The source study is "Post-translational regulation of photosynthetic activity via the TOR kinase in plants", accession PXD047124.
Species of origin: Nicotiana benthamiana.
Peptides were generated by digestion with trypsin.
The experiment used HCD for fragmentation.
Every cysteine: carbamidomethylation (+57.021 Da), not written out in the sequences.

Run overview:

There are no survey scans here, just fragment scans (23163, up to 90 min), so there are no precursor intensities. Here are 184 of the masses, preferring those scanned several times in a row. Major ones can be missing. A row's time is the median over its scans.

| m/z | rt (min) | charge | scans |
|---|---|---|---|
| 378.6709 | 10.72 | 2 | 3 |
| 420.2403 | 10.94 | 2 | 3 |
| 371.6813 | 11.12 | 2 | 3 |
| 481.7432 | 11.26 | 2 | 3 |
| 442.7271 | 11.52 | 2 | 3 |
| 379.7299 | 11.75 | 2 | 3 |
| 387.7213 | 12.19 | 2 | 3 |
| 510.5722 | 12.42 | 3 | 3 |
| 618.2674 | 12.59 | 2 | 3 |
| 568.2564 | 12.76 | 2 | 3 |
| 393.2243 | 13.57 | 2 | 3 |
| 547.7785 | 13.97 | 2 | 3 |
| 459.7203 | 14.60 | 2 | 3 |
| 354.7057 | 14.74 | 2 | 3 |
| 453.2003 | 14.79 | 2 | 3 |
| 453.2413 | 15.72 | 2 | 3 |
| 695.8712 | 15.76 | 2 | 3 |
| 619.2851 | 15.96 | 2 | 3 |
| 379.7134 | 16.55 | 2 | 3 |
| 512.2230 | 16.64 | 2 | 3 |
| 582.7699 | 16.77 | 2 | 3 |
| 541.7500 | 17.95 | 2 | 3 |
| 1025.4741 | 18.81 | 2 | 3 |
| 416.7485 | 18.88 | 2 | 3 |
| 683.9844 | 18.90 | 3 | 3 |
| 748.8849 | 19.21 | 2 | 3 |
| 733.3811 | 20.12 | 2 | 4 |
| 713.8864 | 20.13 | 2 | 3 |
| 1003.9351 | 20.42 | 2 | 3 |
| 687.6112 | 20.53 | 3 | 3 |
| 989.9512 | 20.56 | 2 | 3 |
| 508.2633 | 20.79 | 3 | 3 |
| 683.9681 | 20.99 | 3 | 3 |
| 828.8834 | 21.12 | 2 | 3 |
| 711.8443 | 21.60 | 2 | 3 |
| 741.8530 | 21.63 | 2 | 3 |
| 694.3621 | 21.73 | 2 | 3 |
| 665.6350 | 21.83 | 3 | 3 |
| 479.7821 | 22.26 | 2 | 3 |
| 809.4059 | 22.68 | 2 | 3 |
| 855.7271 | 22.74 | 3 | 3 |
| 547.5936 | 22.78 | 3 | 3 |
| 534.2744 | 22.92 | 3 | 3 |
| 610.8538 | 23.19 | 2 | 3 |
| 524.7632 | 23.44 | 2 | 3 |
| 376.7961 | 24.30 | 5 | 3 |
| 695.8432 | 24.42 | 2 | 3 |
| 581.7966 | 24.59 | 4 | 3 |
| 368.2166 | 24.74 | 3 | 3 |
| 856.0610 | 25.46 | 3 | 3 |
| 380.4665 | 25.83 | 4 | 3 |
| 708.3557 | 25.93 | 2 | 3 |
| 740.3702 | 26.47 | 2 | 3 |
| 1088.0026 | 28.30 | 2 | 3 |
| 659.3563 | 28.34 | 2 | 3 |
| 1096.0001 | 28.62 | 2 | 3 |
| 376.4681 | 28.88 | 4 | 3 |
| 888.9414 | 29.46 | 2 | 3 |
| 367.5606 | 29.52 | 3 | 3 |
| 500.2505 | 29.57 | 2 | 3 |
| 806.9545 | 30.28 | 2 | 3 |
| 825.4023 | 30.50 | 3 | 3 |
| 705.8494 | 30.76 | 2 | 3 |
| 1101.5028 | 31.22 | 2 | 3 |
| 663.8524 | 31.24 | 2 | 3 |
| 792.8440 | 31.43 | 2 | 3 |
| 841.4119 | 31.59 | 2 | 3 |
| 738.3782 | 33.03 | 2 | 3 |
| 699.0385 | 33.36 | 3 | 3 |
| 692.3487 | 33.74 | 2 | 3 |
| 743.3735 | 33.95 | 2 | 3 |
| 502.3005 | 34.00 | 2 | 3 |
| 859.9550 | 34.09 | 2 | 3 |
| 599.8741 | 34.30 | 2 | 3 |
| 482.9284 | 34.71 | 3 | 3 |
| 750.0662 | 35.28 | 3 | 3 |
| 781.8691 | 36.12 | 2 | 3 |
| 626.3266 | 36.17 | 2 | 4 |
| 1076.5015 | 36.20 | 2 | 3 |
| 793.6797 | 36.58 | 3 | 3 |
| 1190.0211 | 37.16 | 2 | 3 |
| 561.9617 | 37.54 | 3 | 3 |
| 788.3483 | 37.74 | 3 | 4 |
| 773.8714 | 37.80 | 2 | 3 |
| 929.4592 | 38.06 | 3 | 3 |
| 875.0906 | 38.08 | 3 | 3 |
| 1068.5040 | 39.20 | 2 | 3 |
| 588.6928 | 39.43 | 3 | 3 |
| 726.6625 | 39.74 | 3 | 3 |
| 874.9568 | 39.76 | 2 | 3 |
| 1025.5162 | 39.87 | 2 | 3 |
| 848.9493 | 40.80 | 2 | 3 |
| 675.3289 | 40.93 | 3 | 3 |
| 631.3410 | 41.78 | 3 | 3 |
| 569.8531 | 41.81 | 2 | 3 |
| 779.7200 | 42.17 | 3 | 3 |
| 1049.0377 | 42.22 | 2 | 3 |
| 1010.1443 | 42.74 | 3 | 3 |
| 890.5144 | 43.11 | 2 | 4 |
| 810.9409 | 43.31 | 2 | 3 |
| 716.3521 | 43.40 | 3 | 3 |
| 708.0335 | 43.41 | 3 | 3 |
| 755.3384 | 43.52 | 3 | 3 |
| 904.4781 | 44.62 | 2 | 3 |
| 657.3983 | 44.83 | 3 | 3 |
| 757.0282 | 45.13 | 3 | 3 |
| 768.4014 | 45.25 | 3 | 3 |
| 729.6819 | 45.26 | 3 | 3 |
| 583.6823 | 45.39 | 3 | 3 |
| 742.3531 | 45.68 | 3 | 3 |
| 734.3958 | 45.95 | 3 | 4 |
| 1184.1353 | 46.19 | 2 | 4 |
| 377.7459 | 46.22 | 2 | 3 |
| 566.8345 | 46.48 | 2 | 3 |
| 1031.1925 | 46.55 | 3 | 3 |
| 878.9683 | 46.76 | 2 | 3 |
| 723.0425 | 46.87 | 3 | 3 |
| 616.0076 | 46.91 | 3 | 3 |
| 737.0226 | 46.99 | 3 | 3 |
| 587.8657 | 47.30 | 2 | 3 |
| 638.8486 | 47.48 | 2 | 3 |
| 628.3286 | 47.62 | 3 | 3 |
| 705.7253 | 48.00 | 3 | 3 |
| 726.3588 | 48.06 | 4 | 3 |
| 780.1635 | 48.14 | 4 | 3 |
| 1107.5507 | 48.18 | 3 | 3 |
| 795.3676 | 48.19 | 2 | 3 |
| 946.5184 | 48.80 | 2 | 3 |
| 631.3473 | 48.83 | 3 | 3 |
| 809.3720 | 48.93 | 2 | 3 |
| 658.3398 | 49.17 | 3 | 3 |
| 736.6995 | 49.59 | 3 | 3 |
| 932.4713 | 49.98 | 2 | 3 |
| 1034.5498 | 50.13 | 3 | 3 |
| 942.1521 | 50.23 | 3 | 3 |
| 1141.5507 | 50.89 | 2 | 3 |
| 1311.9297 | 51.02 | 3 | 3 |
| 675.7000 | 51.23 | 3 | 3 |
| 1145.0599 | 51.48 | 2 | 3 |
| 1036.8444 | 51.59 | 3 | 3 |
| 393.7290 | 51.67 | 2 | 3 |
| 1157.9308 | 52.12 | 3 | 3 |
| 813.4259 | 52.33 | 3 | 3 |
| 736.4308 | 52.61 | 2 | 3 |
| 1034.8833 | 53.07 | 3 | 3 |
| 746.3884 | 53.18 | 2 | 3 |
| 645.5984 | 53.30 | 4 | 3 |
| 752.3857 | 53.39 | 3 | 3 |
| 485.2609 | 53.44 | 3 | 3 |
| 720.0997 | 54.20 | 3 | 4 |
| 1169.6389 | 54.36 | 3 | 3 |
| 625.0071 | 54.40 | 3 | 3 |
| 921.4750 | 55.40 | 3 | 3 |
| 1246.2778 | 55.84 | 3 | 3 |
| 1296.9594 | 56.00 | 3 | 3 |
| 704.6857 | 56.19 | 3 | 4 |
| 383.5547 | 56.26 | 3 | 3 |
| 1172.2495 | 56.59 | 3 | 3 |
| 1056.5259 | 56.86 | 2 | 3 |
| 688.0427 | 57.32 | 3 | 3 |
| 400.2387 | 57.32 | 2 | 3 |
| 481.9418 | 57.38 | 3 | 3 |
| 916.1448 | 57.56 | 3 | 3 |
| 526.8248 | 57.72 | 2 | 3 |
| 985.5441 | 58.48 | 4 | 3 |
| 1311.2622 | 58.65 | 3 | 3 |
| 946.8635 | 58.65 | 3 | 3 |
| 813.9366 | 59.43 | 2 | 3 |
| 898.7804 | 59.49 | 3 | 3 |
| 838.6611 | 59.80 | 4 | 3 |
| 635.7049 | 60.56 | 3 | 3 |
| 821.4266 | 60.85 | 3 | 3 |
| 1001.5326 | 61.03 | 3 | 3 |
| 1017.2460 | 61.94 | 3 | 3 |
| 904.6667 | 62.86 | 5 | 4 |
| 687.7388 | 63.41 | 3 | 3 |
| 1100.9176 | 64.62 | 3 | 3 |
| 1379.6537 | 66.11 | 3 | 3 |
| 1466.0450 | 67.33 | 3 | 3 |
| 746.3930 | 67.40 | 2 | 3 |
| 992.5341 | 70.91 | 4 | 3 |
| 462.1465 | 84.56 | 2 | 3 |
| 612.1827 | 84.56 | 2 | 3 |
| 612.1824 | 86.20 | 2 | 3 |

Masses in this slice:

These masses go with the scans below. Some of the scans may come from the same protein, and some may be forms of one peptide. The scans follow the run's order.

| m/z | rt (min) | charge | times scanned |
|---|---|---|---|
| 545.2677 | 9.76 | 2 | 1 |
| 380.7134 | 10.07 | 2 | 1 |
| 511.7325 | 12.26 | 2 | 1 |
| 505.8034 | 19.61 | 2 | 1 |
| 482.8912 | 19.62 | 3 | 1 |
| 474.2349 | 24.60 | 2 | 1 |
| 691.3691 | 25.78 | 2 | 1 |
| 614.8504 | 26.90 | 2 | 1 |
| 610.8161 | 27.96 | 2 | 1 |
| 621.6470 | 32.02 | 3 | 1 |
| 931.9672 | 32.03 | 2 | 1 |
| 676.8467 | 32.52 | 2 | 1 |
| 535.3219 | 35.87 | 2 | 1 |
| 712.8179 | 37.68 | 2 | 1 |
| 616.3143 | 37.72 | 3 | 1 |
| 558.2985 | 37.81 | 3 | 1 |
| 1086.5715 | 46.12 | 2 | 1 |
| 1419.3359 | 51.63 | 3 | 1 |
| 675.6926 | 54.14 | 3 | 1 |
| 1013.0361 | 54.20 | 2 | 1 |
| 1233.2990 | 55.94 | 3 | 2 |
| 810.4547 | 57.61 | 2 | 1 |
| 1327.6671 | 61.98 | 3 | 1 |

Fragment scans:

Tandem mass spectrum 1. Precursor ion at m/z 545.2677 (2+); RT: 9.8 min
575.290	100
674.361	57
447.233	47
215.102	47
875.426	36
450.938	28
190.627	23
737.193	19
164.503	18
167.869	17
Putative peptide: VDSNVQSQGR (probable, 90%)
Labelled peaks:
575.290: y5
674.361: y6
447.233: y4
215.102: b2
875.426: y8

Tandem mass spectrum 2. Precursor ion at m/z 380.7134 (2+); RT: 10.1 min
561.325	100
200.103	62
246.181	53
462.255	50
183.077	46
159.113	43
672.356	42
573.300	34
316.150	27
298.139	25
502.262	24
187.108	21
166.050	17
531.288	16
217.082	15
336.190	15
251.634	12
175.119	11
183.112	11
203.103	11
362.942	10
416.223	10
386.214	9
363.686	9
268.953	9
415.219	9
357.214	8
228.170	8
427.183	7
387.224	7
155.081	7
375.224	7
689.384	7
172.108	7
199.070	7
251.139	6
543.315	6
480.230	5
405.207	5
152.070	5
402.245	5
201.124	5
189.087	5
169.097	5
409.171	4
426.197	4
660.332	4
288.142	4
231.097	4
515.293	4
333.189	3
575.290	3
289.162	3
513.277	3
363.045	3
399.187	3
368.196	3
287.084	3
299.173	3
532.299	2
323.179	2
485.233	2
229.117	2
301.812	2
Putative peptide: AQVSEVK (confident, 99%)
Labelled peaks:
561.325: y5
200.103: b2
246.181: y2
462.255: y4
183.077: b2-NH3
159.113: VS-CO internal
672.356: y6-NH3
316.150: VSE internal
298.139: VSE-H2O internal
187.108: VS internal
217.082: SE internal
336.190: y6-H2O 2+
415.219: VSEV internal
357.214: y3-H2O
228.170: y2-H2O
375.224: y3
689.384: y6
172.108: a2
199.070: SE-H2O internal
543.315: y5-H2O
201.124: EV-CO internal
189.087: SE-CO internal
169.097: VS-H2O internal
368.196: b4-H2O
299.173: b3
229.117: EV internal

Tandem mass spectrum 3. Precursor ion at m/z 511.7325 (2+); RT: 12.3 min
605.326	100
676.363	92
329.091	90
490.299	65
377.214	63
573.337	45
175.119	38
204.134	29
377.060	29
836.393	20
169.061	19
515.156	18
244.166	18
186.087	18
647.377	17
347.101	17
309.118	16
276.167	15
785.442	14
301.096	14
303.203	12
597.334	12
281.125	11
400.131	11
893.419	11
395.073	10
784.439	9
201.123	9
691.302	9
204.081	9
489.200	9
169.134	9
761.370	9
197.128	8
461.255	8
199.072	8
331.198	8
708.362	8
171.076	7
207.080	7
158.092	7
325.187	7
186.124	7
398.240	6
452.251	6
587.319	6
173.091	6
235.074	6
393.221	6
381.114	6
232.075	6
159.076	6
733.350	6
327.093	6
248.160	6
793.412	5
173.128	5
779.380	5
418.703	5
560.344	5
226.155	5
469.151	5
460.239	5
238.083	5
Putative peptide: EGCADITTR (confident, 99%)
Labelled peaks:
605.326: y5
676.363: y6
329.091: b3-H2O
490.299: y4
377.214: y3
175.119: y1
836.393: y7
169.061: b2-H2O
515.156: b5-H2O
347.101: b3
276.167: y2
400.131: b4-H2O
893.419: y8
204.081: CA-CO internal
158.092: y1-NH3
587.319: y5-H2O
232.075: CA internal
159.076: a2
418.703: y7 2+

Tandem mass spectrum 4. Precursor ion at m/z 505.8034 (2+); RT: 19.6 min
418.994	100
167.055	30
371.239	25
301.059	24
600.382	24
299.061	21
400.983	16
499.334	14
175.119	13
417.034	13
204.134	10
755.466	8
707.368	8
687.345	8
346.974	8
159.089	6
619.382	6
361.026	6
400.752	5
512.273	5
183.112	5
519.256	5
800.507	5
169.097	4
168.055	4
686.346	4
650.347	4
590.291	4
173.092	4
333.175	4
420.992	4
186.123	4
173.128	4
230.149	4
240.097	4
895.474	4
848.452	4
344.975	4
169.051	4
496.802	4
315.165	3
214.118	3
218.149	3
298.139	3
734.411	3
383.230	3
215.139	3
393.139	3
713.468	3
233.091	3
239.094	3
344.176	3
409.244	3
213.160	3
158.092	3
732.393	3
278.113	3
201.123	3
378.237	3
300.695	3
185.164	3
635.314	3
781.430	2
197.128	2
Putative peptide: (-17.03)-QVSLTKPVR (confident, 99%)
Labelled peaks:
371.239: y3
600.382: y5
499.334: y4
175.119: y1
400.752: y7 2+
512.273: b5
183.112: a2
496.802: precursor-H2O 2+
298.139: b3
713.468: y6
158.092: y1-NH3
300.695: y5 2+

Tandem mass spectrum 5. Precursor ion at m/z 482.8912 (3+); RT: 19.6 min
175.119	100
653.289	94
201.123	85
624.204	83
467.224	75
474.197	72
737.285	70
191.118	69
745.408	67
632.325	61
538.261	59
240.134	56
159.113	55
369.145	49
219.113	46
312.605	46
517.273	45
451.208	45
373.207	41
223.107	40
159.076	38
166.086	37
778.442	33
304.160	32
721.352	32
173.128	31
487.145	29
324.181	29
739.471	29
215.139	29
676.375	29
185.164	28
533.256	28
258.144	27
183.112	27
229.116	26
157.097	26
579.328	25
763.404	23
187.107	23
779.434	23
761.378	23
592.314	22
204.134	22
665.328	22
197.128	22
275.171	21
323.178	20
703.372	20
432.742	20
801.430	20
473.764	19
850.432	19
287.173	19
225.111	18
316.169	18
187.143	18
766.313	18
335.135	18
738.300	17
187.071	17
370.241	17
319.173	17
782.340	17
Putative peptide: LKEM(+15.99)FEDAYER (confident, 99%)
Labelled peaks:
175.119: y1
653.289: y5
467.224: y3
538.261: y4
304.160: y2
665.328: b5
225.111: y3-H2O 2+

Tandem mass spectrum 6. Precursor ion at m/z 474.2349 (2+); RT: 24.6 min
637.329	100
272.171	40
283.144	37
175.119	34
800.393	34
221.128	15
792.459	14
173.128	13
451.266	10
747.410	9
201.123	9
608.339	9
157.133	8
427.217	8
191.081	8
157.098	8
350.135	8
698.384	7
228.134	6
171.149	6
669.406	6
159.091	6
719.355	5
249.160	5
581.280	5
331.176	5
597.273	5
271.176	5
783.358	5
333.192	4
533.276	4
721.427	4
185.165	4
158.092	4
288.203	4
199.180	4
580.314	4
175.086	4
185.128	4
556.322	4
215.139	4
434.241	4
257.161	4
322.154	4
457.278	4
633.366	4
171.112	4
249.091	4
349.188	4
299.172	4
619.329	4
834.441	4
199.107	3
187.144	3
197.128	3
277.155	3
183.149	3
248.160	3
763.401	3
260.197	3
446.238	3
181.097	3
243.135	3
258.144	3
Putative peptide: FYGEYLR (confident, 99%)
Labelled peaks:
637.329: y5
283.144: a2
175.119: y1
800.393: y6
451.266: y3
350.135: YGE internal
249.160: YL-CO internal
271.176: y2-NH3
158.092: y1-NH3
288.203: y2
580.314: y4
434.241: y3-NH3
277.155: YL internal

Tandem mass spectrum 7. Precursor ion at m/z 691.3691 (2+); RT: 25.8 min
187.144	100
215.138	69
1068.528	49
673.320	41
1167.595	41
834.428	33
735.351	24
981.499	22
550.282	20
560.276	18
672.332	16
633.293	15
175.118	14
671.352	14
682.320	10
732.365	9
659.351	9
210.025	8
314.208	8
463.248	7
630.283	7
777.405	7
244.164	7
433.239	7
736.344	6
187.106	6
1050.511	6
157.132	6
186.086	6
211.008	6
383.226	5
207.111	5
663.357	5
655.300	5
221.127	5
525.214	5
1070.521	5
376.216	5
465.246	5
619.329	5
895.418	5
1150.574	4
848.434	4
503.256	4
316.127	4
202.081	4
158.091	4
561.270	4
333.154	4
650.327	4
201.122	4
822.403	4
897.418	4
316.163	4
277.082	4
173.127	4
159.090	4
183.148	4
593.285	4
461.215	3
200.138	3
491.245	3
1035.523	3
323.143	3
Putative peptide: TIVSFGNISSTQK (confident, 99%)
Labelled peaks:
187.144: a2
215.138: b2
1068.528: y10
1167.595: y11
834.428: y8
981.499: y9
550.282: y5
314.208: b3
463.248: y4
777.405: y7
187.106: VS internal
1050.511: y10-H2O
383.226: b4-H2O
663.357: y6
376.216: y3
1150.574: y11-NH3
201.122: IS internal
173.127: IS-CO internal
491.245: y9 2+

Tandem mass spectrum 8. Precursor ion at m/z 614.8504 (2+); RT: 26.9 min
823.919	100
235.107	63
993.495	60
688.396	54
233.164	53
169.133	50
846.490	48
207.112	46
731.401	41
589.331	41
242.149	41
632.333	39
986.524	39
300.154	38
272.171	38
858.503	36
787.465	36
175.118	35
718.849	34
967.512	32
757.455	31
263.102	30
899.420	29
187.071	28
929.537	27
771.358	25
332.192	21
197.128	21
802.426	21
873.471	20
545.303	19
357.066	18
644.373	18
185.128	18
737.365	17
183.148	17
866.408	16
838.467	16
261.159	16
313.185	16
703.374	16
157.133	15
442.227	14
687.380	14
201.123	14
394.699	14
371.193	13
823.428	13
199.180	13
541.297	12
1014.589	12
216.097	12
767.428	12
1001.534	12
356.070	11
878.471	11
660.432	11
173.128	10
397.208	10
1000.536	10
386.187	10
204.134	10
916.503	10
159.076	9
Putative peptide: GELAAVVGTVGAGK (confident, 99%)
Labelled peaks:
688.396: y8
589.331: y7
242.149: AAV internal
300.154: b3
858.503: y10
787.465: y9
187.071: b2
929.537: y11
332.192: y4
442.227: b5
371.193: b4
541.297: b6
204.134: y2
159.076: a2
Probably co-isolated: AYDFVSQEIR (2+), giving y1 175.118, b2 235.107, y4 545.303, y5 632.333, y6 731.401, y7 878.471, y8 993.495

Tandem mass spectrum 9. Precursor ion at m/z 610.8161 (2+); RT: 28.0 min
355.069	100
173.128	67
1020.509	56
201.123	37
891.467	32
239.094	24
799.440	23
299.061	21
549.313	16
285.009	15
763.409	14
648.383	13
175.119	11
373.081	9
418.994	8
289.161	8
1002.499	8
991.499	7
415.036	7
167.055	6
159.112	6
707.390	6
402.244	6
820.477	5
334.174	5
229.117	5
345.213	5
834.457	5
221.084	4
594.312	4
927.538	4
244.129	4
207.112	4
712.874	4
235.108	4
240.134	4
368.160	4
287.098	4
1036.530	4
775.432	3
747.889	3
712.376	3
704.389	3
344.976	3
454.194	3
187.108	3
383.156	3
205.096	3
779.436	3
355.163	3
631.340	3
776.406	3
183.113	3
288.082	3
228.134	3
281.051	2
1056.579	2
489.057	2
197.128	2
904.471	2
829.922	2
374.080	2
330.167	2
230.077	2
Putative peptide: TVEGADVFLGGR (confident, 99%)
Labelled peaks:
173.128: a2
1020.509: y10
201.123: b2
891.467: y9
549.313: y5
763.409: y7
648.383: y6
175.119: y1
289.161: y3
1002.499: y10-H2O
402.244: y4
229.117: VE internal
183.113: b2-H2O
228.134: LGG internal
330.167: b3
Probably co-isolated: GIYAYGFEKPSAIQQR (3+), giving b3 334.174, y7 799.440, y8 927.538, y9 1056.579

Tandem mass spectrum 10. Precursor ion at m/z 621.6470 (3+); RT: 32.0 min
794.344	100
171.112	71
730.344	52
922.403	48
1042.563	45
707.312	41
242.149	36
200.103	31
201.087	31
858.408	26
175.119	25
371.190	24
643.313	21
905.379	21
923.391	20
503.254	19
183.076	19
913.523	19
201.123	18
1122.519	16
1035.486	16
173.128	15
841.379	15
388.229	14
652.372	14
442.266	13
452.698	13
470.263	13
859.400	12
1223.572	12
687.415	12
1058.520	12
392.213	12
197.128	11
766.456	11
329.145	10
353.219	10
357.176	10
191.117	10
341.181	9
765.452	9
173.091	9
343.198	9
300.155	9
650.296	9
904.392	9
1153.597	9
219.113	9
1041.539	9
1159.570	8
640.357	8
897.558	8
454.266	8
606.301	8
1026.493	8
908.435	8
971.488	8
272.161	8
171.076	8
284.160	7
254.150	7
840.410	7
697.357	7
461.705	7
Putative peptide: GLAEVGLTSLQSGM(+15.99)DNVR (confident, 99%)
Labelled peaks:
794.344: y7
171.112: b2
730.344: y7-CH4SO
922.403: y8
707.312: y6
242.149: b3
201.087: AE internal
858.408: y8-CH4SO
175.119: y1
371.190: b4
643.313: y6-CH4SO
905.379: y8-NH3
503.254: y4
183.076: AE-H2O internal
201.123: SL internal
1122.519: y10
1035.486: y9
173.128: SL-CO internal
388.229: y3
442.266: a5
452.698: y8-H2O 2+
470.263: b5
1223.572: y11
1058.520: y10-CH4SO
329.145: DNV internal
357.176: AEVG internal
173.091: AE-CO internal
343.198: a4
300.155: AEV internal
650.296: y5
904.392: y8-H2O
1159.570: y11-CH4SO
971.488: y9-CH4SO
272.161: GLT internal
254.150: GLT-H2O internal
461.705: y8 2+

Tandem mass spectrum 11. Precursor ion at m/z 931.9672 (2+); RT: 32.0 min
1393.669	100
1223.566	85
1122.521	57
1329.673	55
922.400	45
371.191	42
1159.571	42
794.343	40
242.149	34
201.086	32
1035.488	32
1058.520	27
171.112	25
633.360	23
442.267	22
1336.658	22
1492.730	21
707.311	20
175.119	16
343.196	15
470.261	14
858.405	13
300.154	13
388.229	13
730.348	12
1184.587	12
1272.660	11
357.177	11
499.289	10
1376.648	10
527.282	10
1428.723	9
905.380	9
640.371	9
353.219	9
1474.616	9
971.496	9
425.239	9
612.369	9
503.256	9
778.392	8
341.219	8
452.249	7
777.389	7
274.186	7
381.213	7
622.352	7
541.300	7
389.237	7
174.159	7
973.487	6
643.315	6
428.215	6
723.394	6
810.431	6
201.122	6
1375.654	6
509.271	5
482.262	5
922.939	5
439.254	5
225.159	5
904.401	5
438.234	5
Same neutral mass as scan 10, in a different charge state and at about the same time. The peaks in common include that scan's y3, y4, y6, y7, y8, y9, y10 and y11.
Putative peptide: GLAEVGLTSLQSGM(+15.99)DNVR (confident, 99%)
Labelled peaks:
1393.669: y13
1223.566: y11
1122.521: y10
1329.673: y13-CH4SO
922.400: y8
371.191: b4
1159.571: y11-CH4SO
794.343: y7
242.149: b3
201.086: AE internal
1035.488: y9
1058.520: y10-CH4SO
171.112: b2
442.267: a5
1336.658: y12
1492.730: y14
707.311: y6
175.119: y1
343.196: a4
470.261: b5
858.405: y8-CH4SO
300.154: AEV internal
388.229: y3
730.348: y7-CH4SO
357.177: AEVG internal
499.289: a6
1376.648: y13-NH3
527.282: b6
905.380: y8-NH3
640.371: b7
612.369: a7
503.256: y4
452.249: b5-H2O
274.186: y2
622.352: b7-H2O
643.315: y6-CH4SO
723.394: b8-H2O
810.431: b9-H2O
201.122: SL internal
1375.654: y13-H2O
509.271: b6-H2O
904.401: y8-H2O

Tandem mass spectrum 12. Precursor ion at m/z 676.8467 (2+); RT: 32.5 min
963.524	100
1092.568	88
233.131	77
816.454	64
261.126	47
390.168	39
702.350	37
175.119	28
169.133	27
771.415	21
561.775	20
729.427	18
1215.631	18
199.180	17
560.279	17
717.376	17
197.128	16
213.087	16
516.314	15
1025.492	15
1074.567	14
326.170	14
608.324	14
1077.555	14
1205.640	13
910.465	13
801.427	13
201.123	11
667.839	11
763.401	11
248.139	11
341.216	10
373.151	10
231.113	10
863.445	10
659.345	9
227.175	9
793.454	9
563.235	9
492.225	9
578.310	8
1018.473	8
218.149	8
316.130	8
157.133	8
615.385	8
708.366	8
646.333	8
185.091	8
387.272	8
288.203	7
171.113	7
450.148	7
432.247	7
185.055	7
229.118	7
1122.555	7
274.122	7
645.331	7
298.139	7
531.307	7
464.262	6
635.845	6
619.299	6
Putative peptide: M(+15.99)LEFSNVEVLR (confident, 99%)
Labelled peaks:
963.524: y8
1092.568: y9
233.131: a2
816.454: y7
261.126: b2
390.168: b3
175.119: y1
729.427: y6
197.128: b2-CH4SO
516.314: y4
1074.567: y9-H2O
326.170: b3-CH4SO
1205.640: y10
201.123: VE-CO internal
667.839: precursor-H2O 2+
615.385: y5
387.272: y3
288.203: y2
229.118: VE internal

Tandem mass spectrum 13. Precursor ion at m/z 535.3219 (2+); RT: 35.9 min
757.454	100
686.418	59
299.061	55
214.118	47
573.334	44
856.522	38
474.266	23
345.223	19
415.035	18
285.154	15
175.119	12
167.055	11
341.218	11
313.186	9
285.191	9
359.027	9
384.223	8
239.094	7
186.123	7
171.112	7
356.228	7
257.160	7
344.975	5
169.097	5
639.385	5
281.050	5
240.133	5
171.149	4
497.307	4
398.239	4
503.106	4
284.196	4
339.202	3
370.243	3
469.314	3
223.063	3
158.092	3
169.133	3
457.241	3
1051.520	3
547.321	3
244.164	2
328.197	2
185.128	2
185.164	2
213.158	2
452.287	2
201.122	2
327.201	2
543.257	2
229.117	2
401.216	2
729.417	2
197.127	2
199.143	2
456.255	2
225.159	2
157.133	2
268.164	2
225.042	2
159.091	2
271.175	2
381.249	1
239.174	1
Putative peptide: GGVVALVEGLR (confident, 99%)
Labelled peaks:
757.454: y7
686.418: y6
214.118: b3
573.334: y5
856.522: y8
474.266: y4
345.223: y3
175.119: y1
313.186: b4
285.191: a4
384.223: b5
186.123: a3
171.112: VA internal
356.228: a5
171.149: VV-CO internal
497.307: b6
284.196: VAL internal
469.314: a6
158.092: y1-NH3
457.241: y4-NH3
328.197: y3-NH3
185.128: AL internal
185.164: LV-CO internal
213.158: LV internal
201.122: VE-CO internal
327.201: GVVA internal
229.117: VE internal
199.143: VV internal
456.255: y4-H2O
157.133: AL-CO internal
271.175: y2-NH3

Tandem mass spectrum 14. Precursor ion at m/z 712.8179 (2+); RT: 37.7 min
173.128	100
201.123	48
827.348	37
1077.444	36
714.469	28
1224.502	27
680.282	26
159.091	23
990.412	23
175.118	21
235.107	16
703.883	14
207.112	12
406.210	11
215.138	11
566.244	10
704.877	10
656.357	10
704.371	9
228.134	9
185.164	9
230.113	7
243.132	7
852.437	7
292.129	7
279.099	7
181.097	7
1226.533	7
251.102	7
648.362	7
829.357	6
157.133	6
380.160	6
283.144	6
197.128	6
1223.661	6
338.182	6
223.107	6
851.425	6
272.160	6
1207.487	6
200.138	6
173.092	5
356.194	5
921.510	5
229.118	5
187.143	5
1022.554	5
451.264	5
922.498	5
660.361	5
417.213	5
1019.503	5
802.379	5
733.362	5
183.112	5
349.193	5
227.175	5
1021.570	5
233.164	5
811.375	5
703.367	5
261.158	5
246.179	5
Putative peptide: SIFSYFNCCVK (confident, 99%)
Labelled peaks:
173.128: a2
201.123: b2
827.348: y6
1077.444: y8
1224.502: y9
680.282: y5
990.412: y7
235.107: FS internal
207.112: FS-CO internal
406.210: y3
566.244: y4
251.102: SY internal
223.107: SY-CO internal
1207.487: y9-NH3
417.213: b4-H2O
183.112: b2-H2O
233.164: IF-CO internal
261.158: IF internal
246.179: y2

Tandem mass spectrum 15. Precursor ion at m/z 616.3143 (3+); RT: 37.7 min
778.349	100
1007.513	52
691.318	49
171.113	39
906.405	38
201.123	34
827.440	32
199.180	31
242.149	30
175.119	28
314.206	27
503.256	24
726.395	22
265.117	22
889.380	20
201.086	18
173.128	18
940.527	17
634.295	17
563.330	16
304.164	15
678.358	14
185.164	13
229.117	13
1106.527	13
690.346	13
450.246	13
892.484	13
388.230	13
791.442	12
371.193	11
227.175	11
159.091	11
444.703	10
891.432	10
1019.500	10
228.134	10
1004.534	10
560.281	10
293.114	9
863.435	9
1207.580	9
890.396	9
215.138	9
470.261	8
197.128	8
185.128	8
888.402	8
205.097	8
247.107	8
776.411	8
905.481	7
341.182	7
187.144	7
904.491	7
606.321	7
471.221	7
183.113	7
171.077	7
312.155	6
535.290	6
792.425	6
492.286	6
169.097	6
Against scan 10, the neutral mass is about 16.00 Da lighter. The peaks in common include scan 10's b2, b3, b4, b5, y1, y3 and y4. Shifted by that mass: that scan's y5 to 634.295, y6 to 691.318, y7 to 778.349, y8 to 906.405, y9 to 1019.500.
Putative peptide: GLAEVGLTSLQSGMDNVR (confident, 99%)
Labelled peaks:
778.349: y7
691.318: y6
171.113: b2
906.405: y8
201.123: SL internal
242.149: b3
175.119: y1
503.256: y4
889.380: y8-NH3
201.086: AE internal
173.128: SL-CO internal
634.295: y5
229.117: EV internal
1106.527: y10
388.230: y3
371.193: b4
444.703: y8-H2O 2+
1019.500: y9
1207.580: y11
215.138: LT internal
470.261: b5
197.128: LT-H2O internal
185.128: LA internal
888.402: y8-H2O
187.144: LT-CO internal
183.113: SL-H2O internal
Probably co-isolated: EYLTYLAGFR (2+), giving b2 293.114, y4 450.246, y5 563.330, y6 726.395, y7 827.440, y8 940.527

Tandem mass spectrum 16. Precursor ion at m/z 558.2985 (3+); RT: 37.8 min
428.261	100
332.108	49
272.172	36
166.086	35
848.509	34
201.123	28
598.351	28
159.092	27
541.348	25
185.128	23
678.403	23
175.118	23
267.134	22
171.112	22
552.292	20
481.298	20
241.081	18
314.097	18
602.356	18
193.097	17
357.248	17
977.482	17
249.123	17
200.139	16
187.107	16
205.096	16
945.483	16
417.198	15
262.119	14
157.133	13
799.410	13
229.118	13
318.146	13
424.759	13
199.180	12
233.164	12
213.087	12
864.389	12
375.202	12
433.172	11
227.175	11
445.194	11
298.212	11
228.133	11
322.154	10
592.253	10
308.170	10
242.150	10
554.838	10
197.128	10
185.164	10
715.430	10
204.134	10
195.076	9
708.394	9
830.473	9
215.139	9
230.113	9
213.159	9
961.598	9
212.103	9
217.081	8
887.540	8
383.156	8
Putative peptide: QEGYSFIGLHIPVGR (confident, 99%)
Labelled peaks:
428.261: y4
848.509: y8
598.351: y11 2+
541.348: y5
678.403: y6
175.118: y1
552.292: precursor-H2O 3+
481.298: y9 2+
241.081: b2-NH3
977.482: b9-H2O
424.759: y8 2+
864.389: b8-H2O
308.170: GLH internal
554.838: y10 2+
708.394: y13 2+
230.113: a2
961.598: y9

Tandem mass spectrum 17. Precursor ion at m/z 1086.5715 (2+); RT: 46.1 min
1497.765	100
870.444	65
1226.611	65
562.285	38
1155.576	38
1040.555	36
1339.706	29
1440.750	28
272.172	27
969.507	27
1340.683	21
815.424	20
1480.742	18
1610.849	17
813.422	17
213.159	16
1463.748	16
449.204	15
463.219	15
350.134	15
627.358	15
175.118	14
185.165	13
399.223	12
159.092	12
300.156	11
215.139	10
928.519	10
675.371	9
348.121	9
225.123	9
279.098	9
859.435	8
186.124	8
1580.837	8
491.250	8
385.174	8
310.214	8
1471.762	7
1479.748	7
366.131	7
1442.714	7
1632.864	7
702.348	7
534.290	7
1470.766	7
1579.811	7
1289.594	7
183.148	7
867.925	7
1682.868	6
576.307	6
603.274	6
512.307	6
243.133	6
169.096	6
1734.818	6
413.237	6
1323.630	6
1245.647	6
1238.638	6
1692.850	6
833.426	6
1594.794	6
Putative peptide: IVYDAIGTLADAVGGELNQPR (confident, 99%)
Labelled peaks:
1497.765: y15
870.444: y8
1226.611: y12
562.285: b5
1155.576: y11
1040.555: y10
1339.706: y13
1440.750: y14
272.172: y2
969.507: y9
815.424: b8-H2O
1480.742: y15-NH3
1610.849: y16
813.422: y7
213.159: b2
449.204: VYDA internal
463.219: YDAI internal
350.134: YDA internal
627.358: y5
175.118: y1
185.165: a2
300.156: DAI internal
215.139: TL internal
928.519: b9-H2O
675.371: b6
225.123: EL-H2O internal
279.098: YD internal
491.250: b4
1479.748: y15-H2O
534.290: a5
243.133: EL internal

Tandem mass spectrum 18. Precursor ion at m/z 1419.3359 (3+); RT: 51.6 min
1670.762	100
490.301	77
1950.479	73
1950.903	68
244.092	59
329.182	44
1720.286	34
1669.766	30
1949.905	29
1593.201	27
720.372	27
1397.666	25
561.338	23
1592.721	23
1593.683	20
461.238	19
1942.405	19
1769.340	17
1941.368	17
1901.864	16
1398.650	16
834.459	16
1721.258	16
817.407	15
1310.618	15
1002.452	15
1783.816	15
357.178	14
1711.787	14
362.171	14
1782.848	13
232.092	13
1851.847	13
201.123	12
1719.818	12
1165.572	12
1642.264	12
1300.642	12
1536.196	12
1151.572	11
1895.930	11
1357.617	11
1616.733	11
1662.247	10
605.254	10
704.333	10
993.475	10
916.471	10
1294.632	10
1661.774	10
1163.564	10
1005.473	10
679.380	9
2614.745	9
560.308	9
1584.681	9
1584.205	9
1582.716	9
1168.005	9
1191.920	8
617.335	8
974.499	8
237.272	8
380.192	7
Putative peptide: GADIPTYVVGVN(+0.98)EQDYSHEVADIISNASCTTNCLAPFVK (possible, 40%); or GADIPTYVVGVNEQ(+0.98)DYSHEVADIISNASCTTNCLAPFVK (unlikely, 35%)
Localization is not certain.
Labelled peaks, taking the likeliest candidate:
1670.762: y30 2+
490.301: y4
244.092: b3
329.182: a4
1720.286: y31 2+
1669.766: y15
1397.666: y12
561.338: y5
1592.721: y28 2+
461.238: PTYV internal
1941.368: y35-H2O 2+
1901.864: y34 2+
834.459: y7
817.407: b8
1310.618: y11
357.178: b4
1711.787: b32 2+
362.171: PTY internal
1782.848: y16
201.123: IS internal
1642.264: y29 2+
1895.930: y17
1662.247: y30-NH3 2+
916.471: b9
1661.774: y30-H2O 2+
560.308: PTYVV internal
1584.205: y28-NH3 2+
1582.716: y14

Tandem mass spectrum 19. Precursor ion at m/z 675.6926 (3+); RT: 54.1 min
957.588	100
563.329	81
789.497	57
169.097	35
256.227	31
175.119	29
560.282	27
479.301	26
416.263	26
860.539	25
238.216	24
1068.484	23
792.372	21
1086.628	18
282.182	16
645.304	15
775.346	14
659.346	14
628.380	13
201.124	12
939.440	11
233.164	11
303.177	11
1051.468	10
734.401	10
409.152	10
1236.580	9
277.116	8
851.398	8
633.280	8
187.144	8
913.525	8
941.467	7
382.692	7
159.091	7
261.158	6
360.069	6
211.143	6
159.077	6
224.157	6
Putative peptide: AAAGLM(+15.99)NFFEPALLFIQR (confident, 99%)
Labelled peaks:
957.588: y8
563.329: y4
789.497: y6
169.097: PA internal
175.119: y1
479.301: y8 2+
416.263: y3
860.539: y7
1068.484: b10
792.372: b8
1086.628: y9
282.182: PAL internal
645.304: b7
775.346: b8-NH3
939.440: b9
233.164: LF-CO internal
303.177: y2
1051.468: b10-NH3
409.152: M(+15.99)NF internal
1236.580: b12
277.116: FE internal
261.158: LF internal

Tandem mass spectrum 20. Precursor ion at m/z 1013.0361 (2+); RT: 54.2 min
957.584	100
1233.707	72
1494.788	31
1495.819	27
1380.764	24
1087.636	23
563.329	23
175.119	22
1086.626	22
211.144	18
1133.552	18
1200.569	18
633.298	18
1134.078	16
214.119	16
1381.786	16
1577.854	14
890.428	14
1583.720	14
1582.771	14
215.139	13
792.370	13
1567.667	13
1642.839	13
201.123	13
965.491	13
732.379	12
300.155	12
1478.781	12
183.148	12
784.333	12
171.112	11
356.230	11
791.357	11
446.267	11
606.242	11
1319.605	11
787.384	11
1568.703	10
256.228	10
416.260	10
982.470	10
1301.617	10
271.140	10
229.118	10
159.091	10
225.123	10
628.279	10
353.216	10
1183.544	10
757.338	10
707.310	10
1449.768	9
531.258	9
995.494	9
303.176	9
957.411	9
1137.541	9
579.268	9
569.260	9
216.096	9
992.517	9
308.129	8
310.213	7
Same neutral mass as scan 19, in a different charge state and at about the same time. Recurring here: scan 19's b8, y1, y2, y3, y4, y8 and y9.
Putative peptide: AAAGLM(+15.99)NFFEPALLFIQR (confident, 99%)
Labelled peaks:
957.584: y8
1233.707: y10
1380.764: y11
1087.636: y9 isotope
563.329: y4
175.119: y1
1086.626: y9
214.119: b3
1577.854: y13-CH4SO
792.370: b8
416.260: y3
271.140: b4
628.279: b7-NH3
531.258: b6
303.176: y2

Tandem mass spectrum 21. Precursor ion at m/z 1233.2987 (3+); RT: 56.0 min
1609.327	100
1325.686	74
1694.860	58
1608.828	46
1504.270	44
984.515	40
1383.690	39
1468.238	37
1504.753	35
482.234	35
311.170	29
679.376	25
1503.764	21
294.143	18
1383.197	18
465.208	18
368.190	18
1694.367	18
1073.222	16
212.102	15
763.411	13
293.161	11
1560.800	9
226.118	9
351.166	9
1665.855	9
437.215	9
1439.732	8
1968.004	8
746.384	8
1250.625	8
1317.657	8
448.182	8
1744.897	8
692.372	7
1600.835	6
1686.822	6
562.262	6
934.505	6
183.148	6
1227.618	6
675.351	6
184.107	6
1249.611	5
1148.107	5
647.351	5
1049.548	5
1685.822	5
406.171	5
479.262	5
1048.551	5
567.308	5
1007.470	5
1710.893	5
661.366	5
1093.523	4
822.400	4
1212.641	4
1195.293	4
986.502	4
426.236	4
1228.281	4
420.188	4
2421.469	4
Putative peptide: NPVGNPLAGIDPEEIVDTRPYTNLLSQFITGNSR (probable, 90%)
Labelled peaks:
1609.327: y29 2+ isotope
1325.686: y23 2+
1694.860: y31 2+ isotope
1608.828: y29 2+
1504.270: y27 2+ isotope
984.515: y17 2+
1383.690: y24 2+ isotope
1468.238: y26 2+
482.234: b5
311.170: b3
1503.764: y27 2+
294.143: b3-NH3
1383.197: y24 2+
465.208: b5-NH3
368.190: b4
1694.367: y31 2+
212.102: b2
763.411: b8
293.161: b3-H2O
351.166: b4-NH3
1665.855: y30 2+
1439.732: y25 2+
1968.004: y17
746.384: b8-NH3
692.372: b7
562.262: b6-NH3
1227.618: precursor-NH3 3+
675.351: y12 2+
184.107: a2
1148.107: y20 2+
647.351: y6
1049.548: b11 isotope
1685.822: y31-NH3 2+
1048.551: b11
1710.893: y15
1212.641: y21 2+

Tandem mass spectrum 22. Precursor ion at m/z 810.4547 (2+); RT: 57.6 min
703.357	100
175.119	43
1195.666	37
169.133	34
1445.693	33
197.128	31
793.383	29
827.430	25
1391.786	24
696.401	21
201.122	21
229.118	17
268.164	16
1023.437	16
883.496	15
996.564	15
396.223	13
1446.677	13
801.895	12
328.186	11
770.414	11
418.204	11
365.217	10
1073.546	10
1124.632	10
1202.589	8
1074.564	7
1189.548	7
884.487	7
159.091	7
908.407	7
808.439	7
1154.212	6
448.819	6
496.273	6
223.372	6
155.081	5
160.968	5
Putative peptide: VEPVAQLLEYLFAK (confident, 99%)
Labelled peaks:
1195.666: y10
1391.786: y12
696.401: y12 2+
201.122: a2
229.118: b2
268.164: PVA internal
883.496: y7
996.564: y8
396.223: PVAQ internal
770.414: y6
365.217: y3
1124.632: y9
496.273: b5

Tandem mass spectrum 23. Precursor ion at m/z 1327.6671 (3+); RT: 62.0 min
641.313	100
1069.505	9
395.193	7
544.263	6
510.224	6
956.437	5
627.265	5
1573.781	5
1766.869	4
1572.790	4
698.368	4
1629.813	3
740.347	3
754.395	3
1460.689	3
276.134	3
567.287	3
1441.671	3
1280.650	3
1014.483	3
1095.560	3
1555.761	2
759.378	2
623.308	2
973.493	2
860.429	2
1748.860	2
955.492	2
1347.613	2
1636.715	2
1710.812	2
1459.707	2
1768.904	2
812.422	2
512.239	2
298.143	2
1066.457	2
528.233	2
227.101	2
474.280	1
Putative peptide: FQPESGLTLNSDGILGPLTSELPEDGLDLSEIPPAEDL as its M+2 isotope (probable, 85%)
Labelled peaks:
641.313: y6
395.193: PPAE internal
544.263: y5
627.265: PEDGLD internal
1573.781: b15 isotope
1572.790: b15
1629.813: b16
754.395: y7
276.134: b2
1555.761: b15-NH3
759.378: b7
623.308: y6-H2O
973.493: b9
860.429: b8
955.492: b9-H2O
1459.707: b14
512.239: PEDGL internal
227.101: PE internal

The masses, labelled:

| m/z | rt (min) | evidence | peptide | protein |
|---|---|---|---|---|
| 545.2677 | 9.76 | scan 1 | VDSNVQSQGR | Eukaryotic translation initiation factor isoform 4G-1-like isoform X2 (A0A1U7YI86) |
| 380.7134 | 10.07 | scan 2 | AQVSEVK | Vesicle-associated membrane protein 722 (A0A1U7WS50) |
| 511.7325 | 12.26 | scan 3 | EGCADITTR | nii3 |
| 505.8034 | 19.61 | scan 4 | (-17.03)-QVSLTKPVR | nii3 |
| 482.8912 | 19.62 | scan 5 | LKEM(+15.99)FEDAYER | Small ribosomal subunit protein bS1c (A0A1U7YJQ4) |
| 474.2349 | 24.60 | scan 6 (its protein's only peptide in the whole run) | FYGEYLR | Ammonium transporter (A0A1U7VIY3) (rests on one peptide) |
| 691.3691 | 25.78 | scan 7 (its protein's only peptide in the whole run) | TIVSFGNISSTQK | Long-chain-fatty-acid--CoA ligase (A0A1S3YTT4) (rests on one peptide) |
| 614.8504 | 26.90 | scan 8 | GELAAVVGTVGAGK | ABC-type xenobiotic transporter (A0A1U7V817) |
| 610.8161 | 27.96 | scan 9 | TVEGADVFLGGR | nii3 |
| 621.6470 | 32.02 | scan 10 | GLAEVGLTSLQSGM(+15.99)DNVR | nii3 |
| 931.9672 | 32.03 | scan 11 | GLAEVGLTSLQSGM(+15.99)DNVR | nii3 |
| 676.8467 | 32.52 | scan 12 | M(+15.99)LEFSNVEVLR | arginine--tRNA ligase (A0A1U7WQ67) |
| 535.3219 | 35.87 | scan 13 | GGVVALVEGLR | Small ribosomal subunit protein bS1c (A0A1U7YJQ4) |
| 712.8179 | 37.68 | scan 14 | SIFSYFNCCVK | Uncharacterized protein LOC107825137 (A0A1S4D2A3) |
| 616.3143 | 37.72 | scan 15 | GLAEVGLTSLQSGMDNVR | nii3 |
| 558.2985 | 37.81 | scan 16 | QEGYSFIGLHIPVGR | nii3 |
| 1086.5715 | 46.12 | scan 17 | IVYDAIGTLADAVGGELNQPR | Transportin-1 (A0A1U7XLA3) |
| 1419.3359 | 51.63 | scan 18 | GADIPTYVVGVN(+0.98)EQDYSHEVADIISNASCTTNCLAPFVK (only a guess) | GAPB, if the peptide is right |
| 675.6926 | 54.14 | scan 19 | AAAGLM(+15.99)NFFEPALLFIQR | Plastidal glycolate/glycerate translocator 1, chloroplastic (A0A1U7XXI7) |
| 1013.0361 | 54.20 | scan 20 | AAAGLM(+15.99)NFFEPALLFIQR | Plastidal glycolate/glycerate translocator 1, chloroplastic (A0A1U7XXI7) |
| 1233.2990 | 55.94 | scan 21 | NPVGNPLAGIDPEEIVDTRPYTNLLSQFITGNSR | nii3 |
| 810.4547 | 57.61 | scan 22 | VEPVAQLLEYLFAK | Eukaryotic translation initiation factor isoform 4G-1-like isoform X2 (A0A1U7YI86) |
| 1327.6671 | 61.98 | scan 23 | FQPESGLTLNSDGILGPLTSELPEDGLDLSEIPPAEDL as its M+2 isotope | Small ribosomal subunit protein bS1c (A0A1U7YJQ4) |

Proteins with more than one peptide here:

- Scans 1 and 22: 2 peptides of Eukaryotic translation initiation factor isoform 4G-1-like isoform X2 (LOC104244756, A0A1U7YI86, Nicotiana sylvestris). These scans cover residues 102-111 and 662-675 of its 775 residues.
- Scans 3, 4, 9, 10, 11, 15, 16 and 21: 6 peptides of Ferredoxin--nitrite reductase, chloroplastic (nii3, Q76KB0, Nicotiana tabacum). These scans cover residues 160-168, 187-238, 386-400, 492-500 and 532-543 of its 587 residues.
- Scans 5, 13 and 23: 3 peptides of Small ribosomal subunit protein bS1c (LOC104248747, A0A1U7YJQ4, Nicotiana sylvestris). These scans cover residues 62-72, 203-213 and 380-417 of its 417 residues.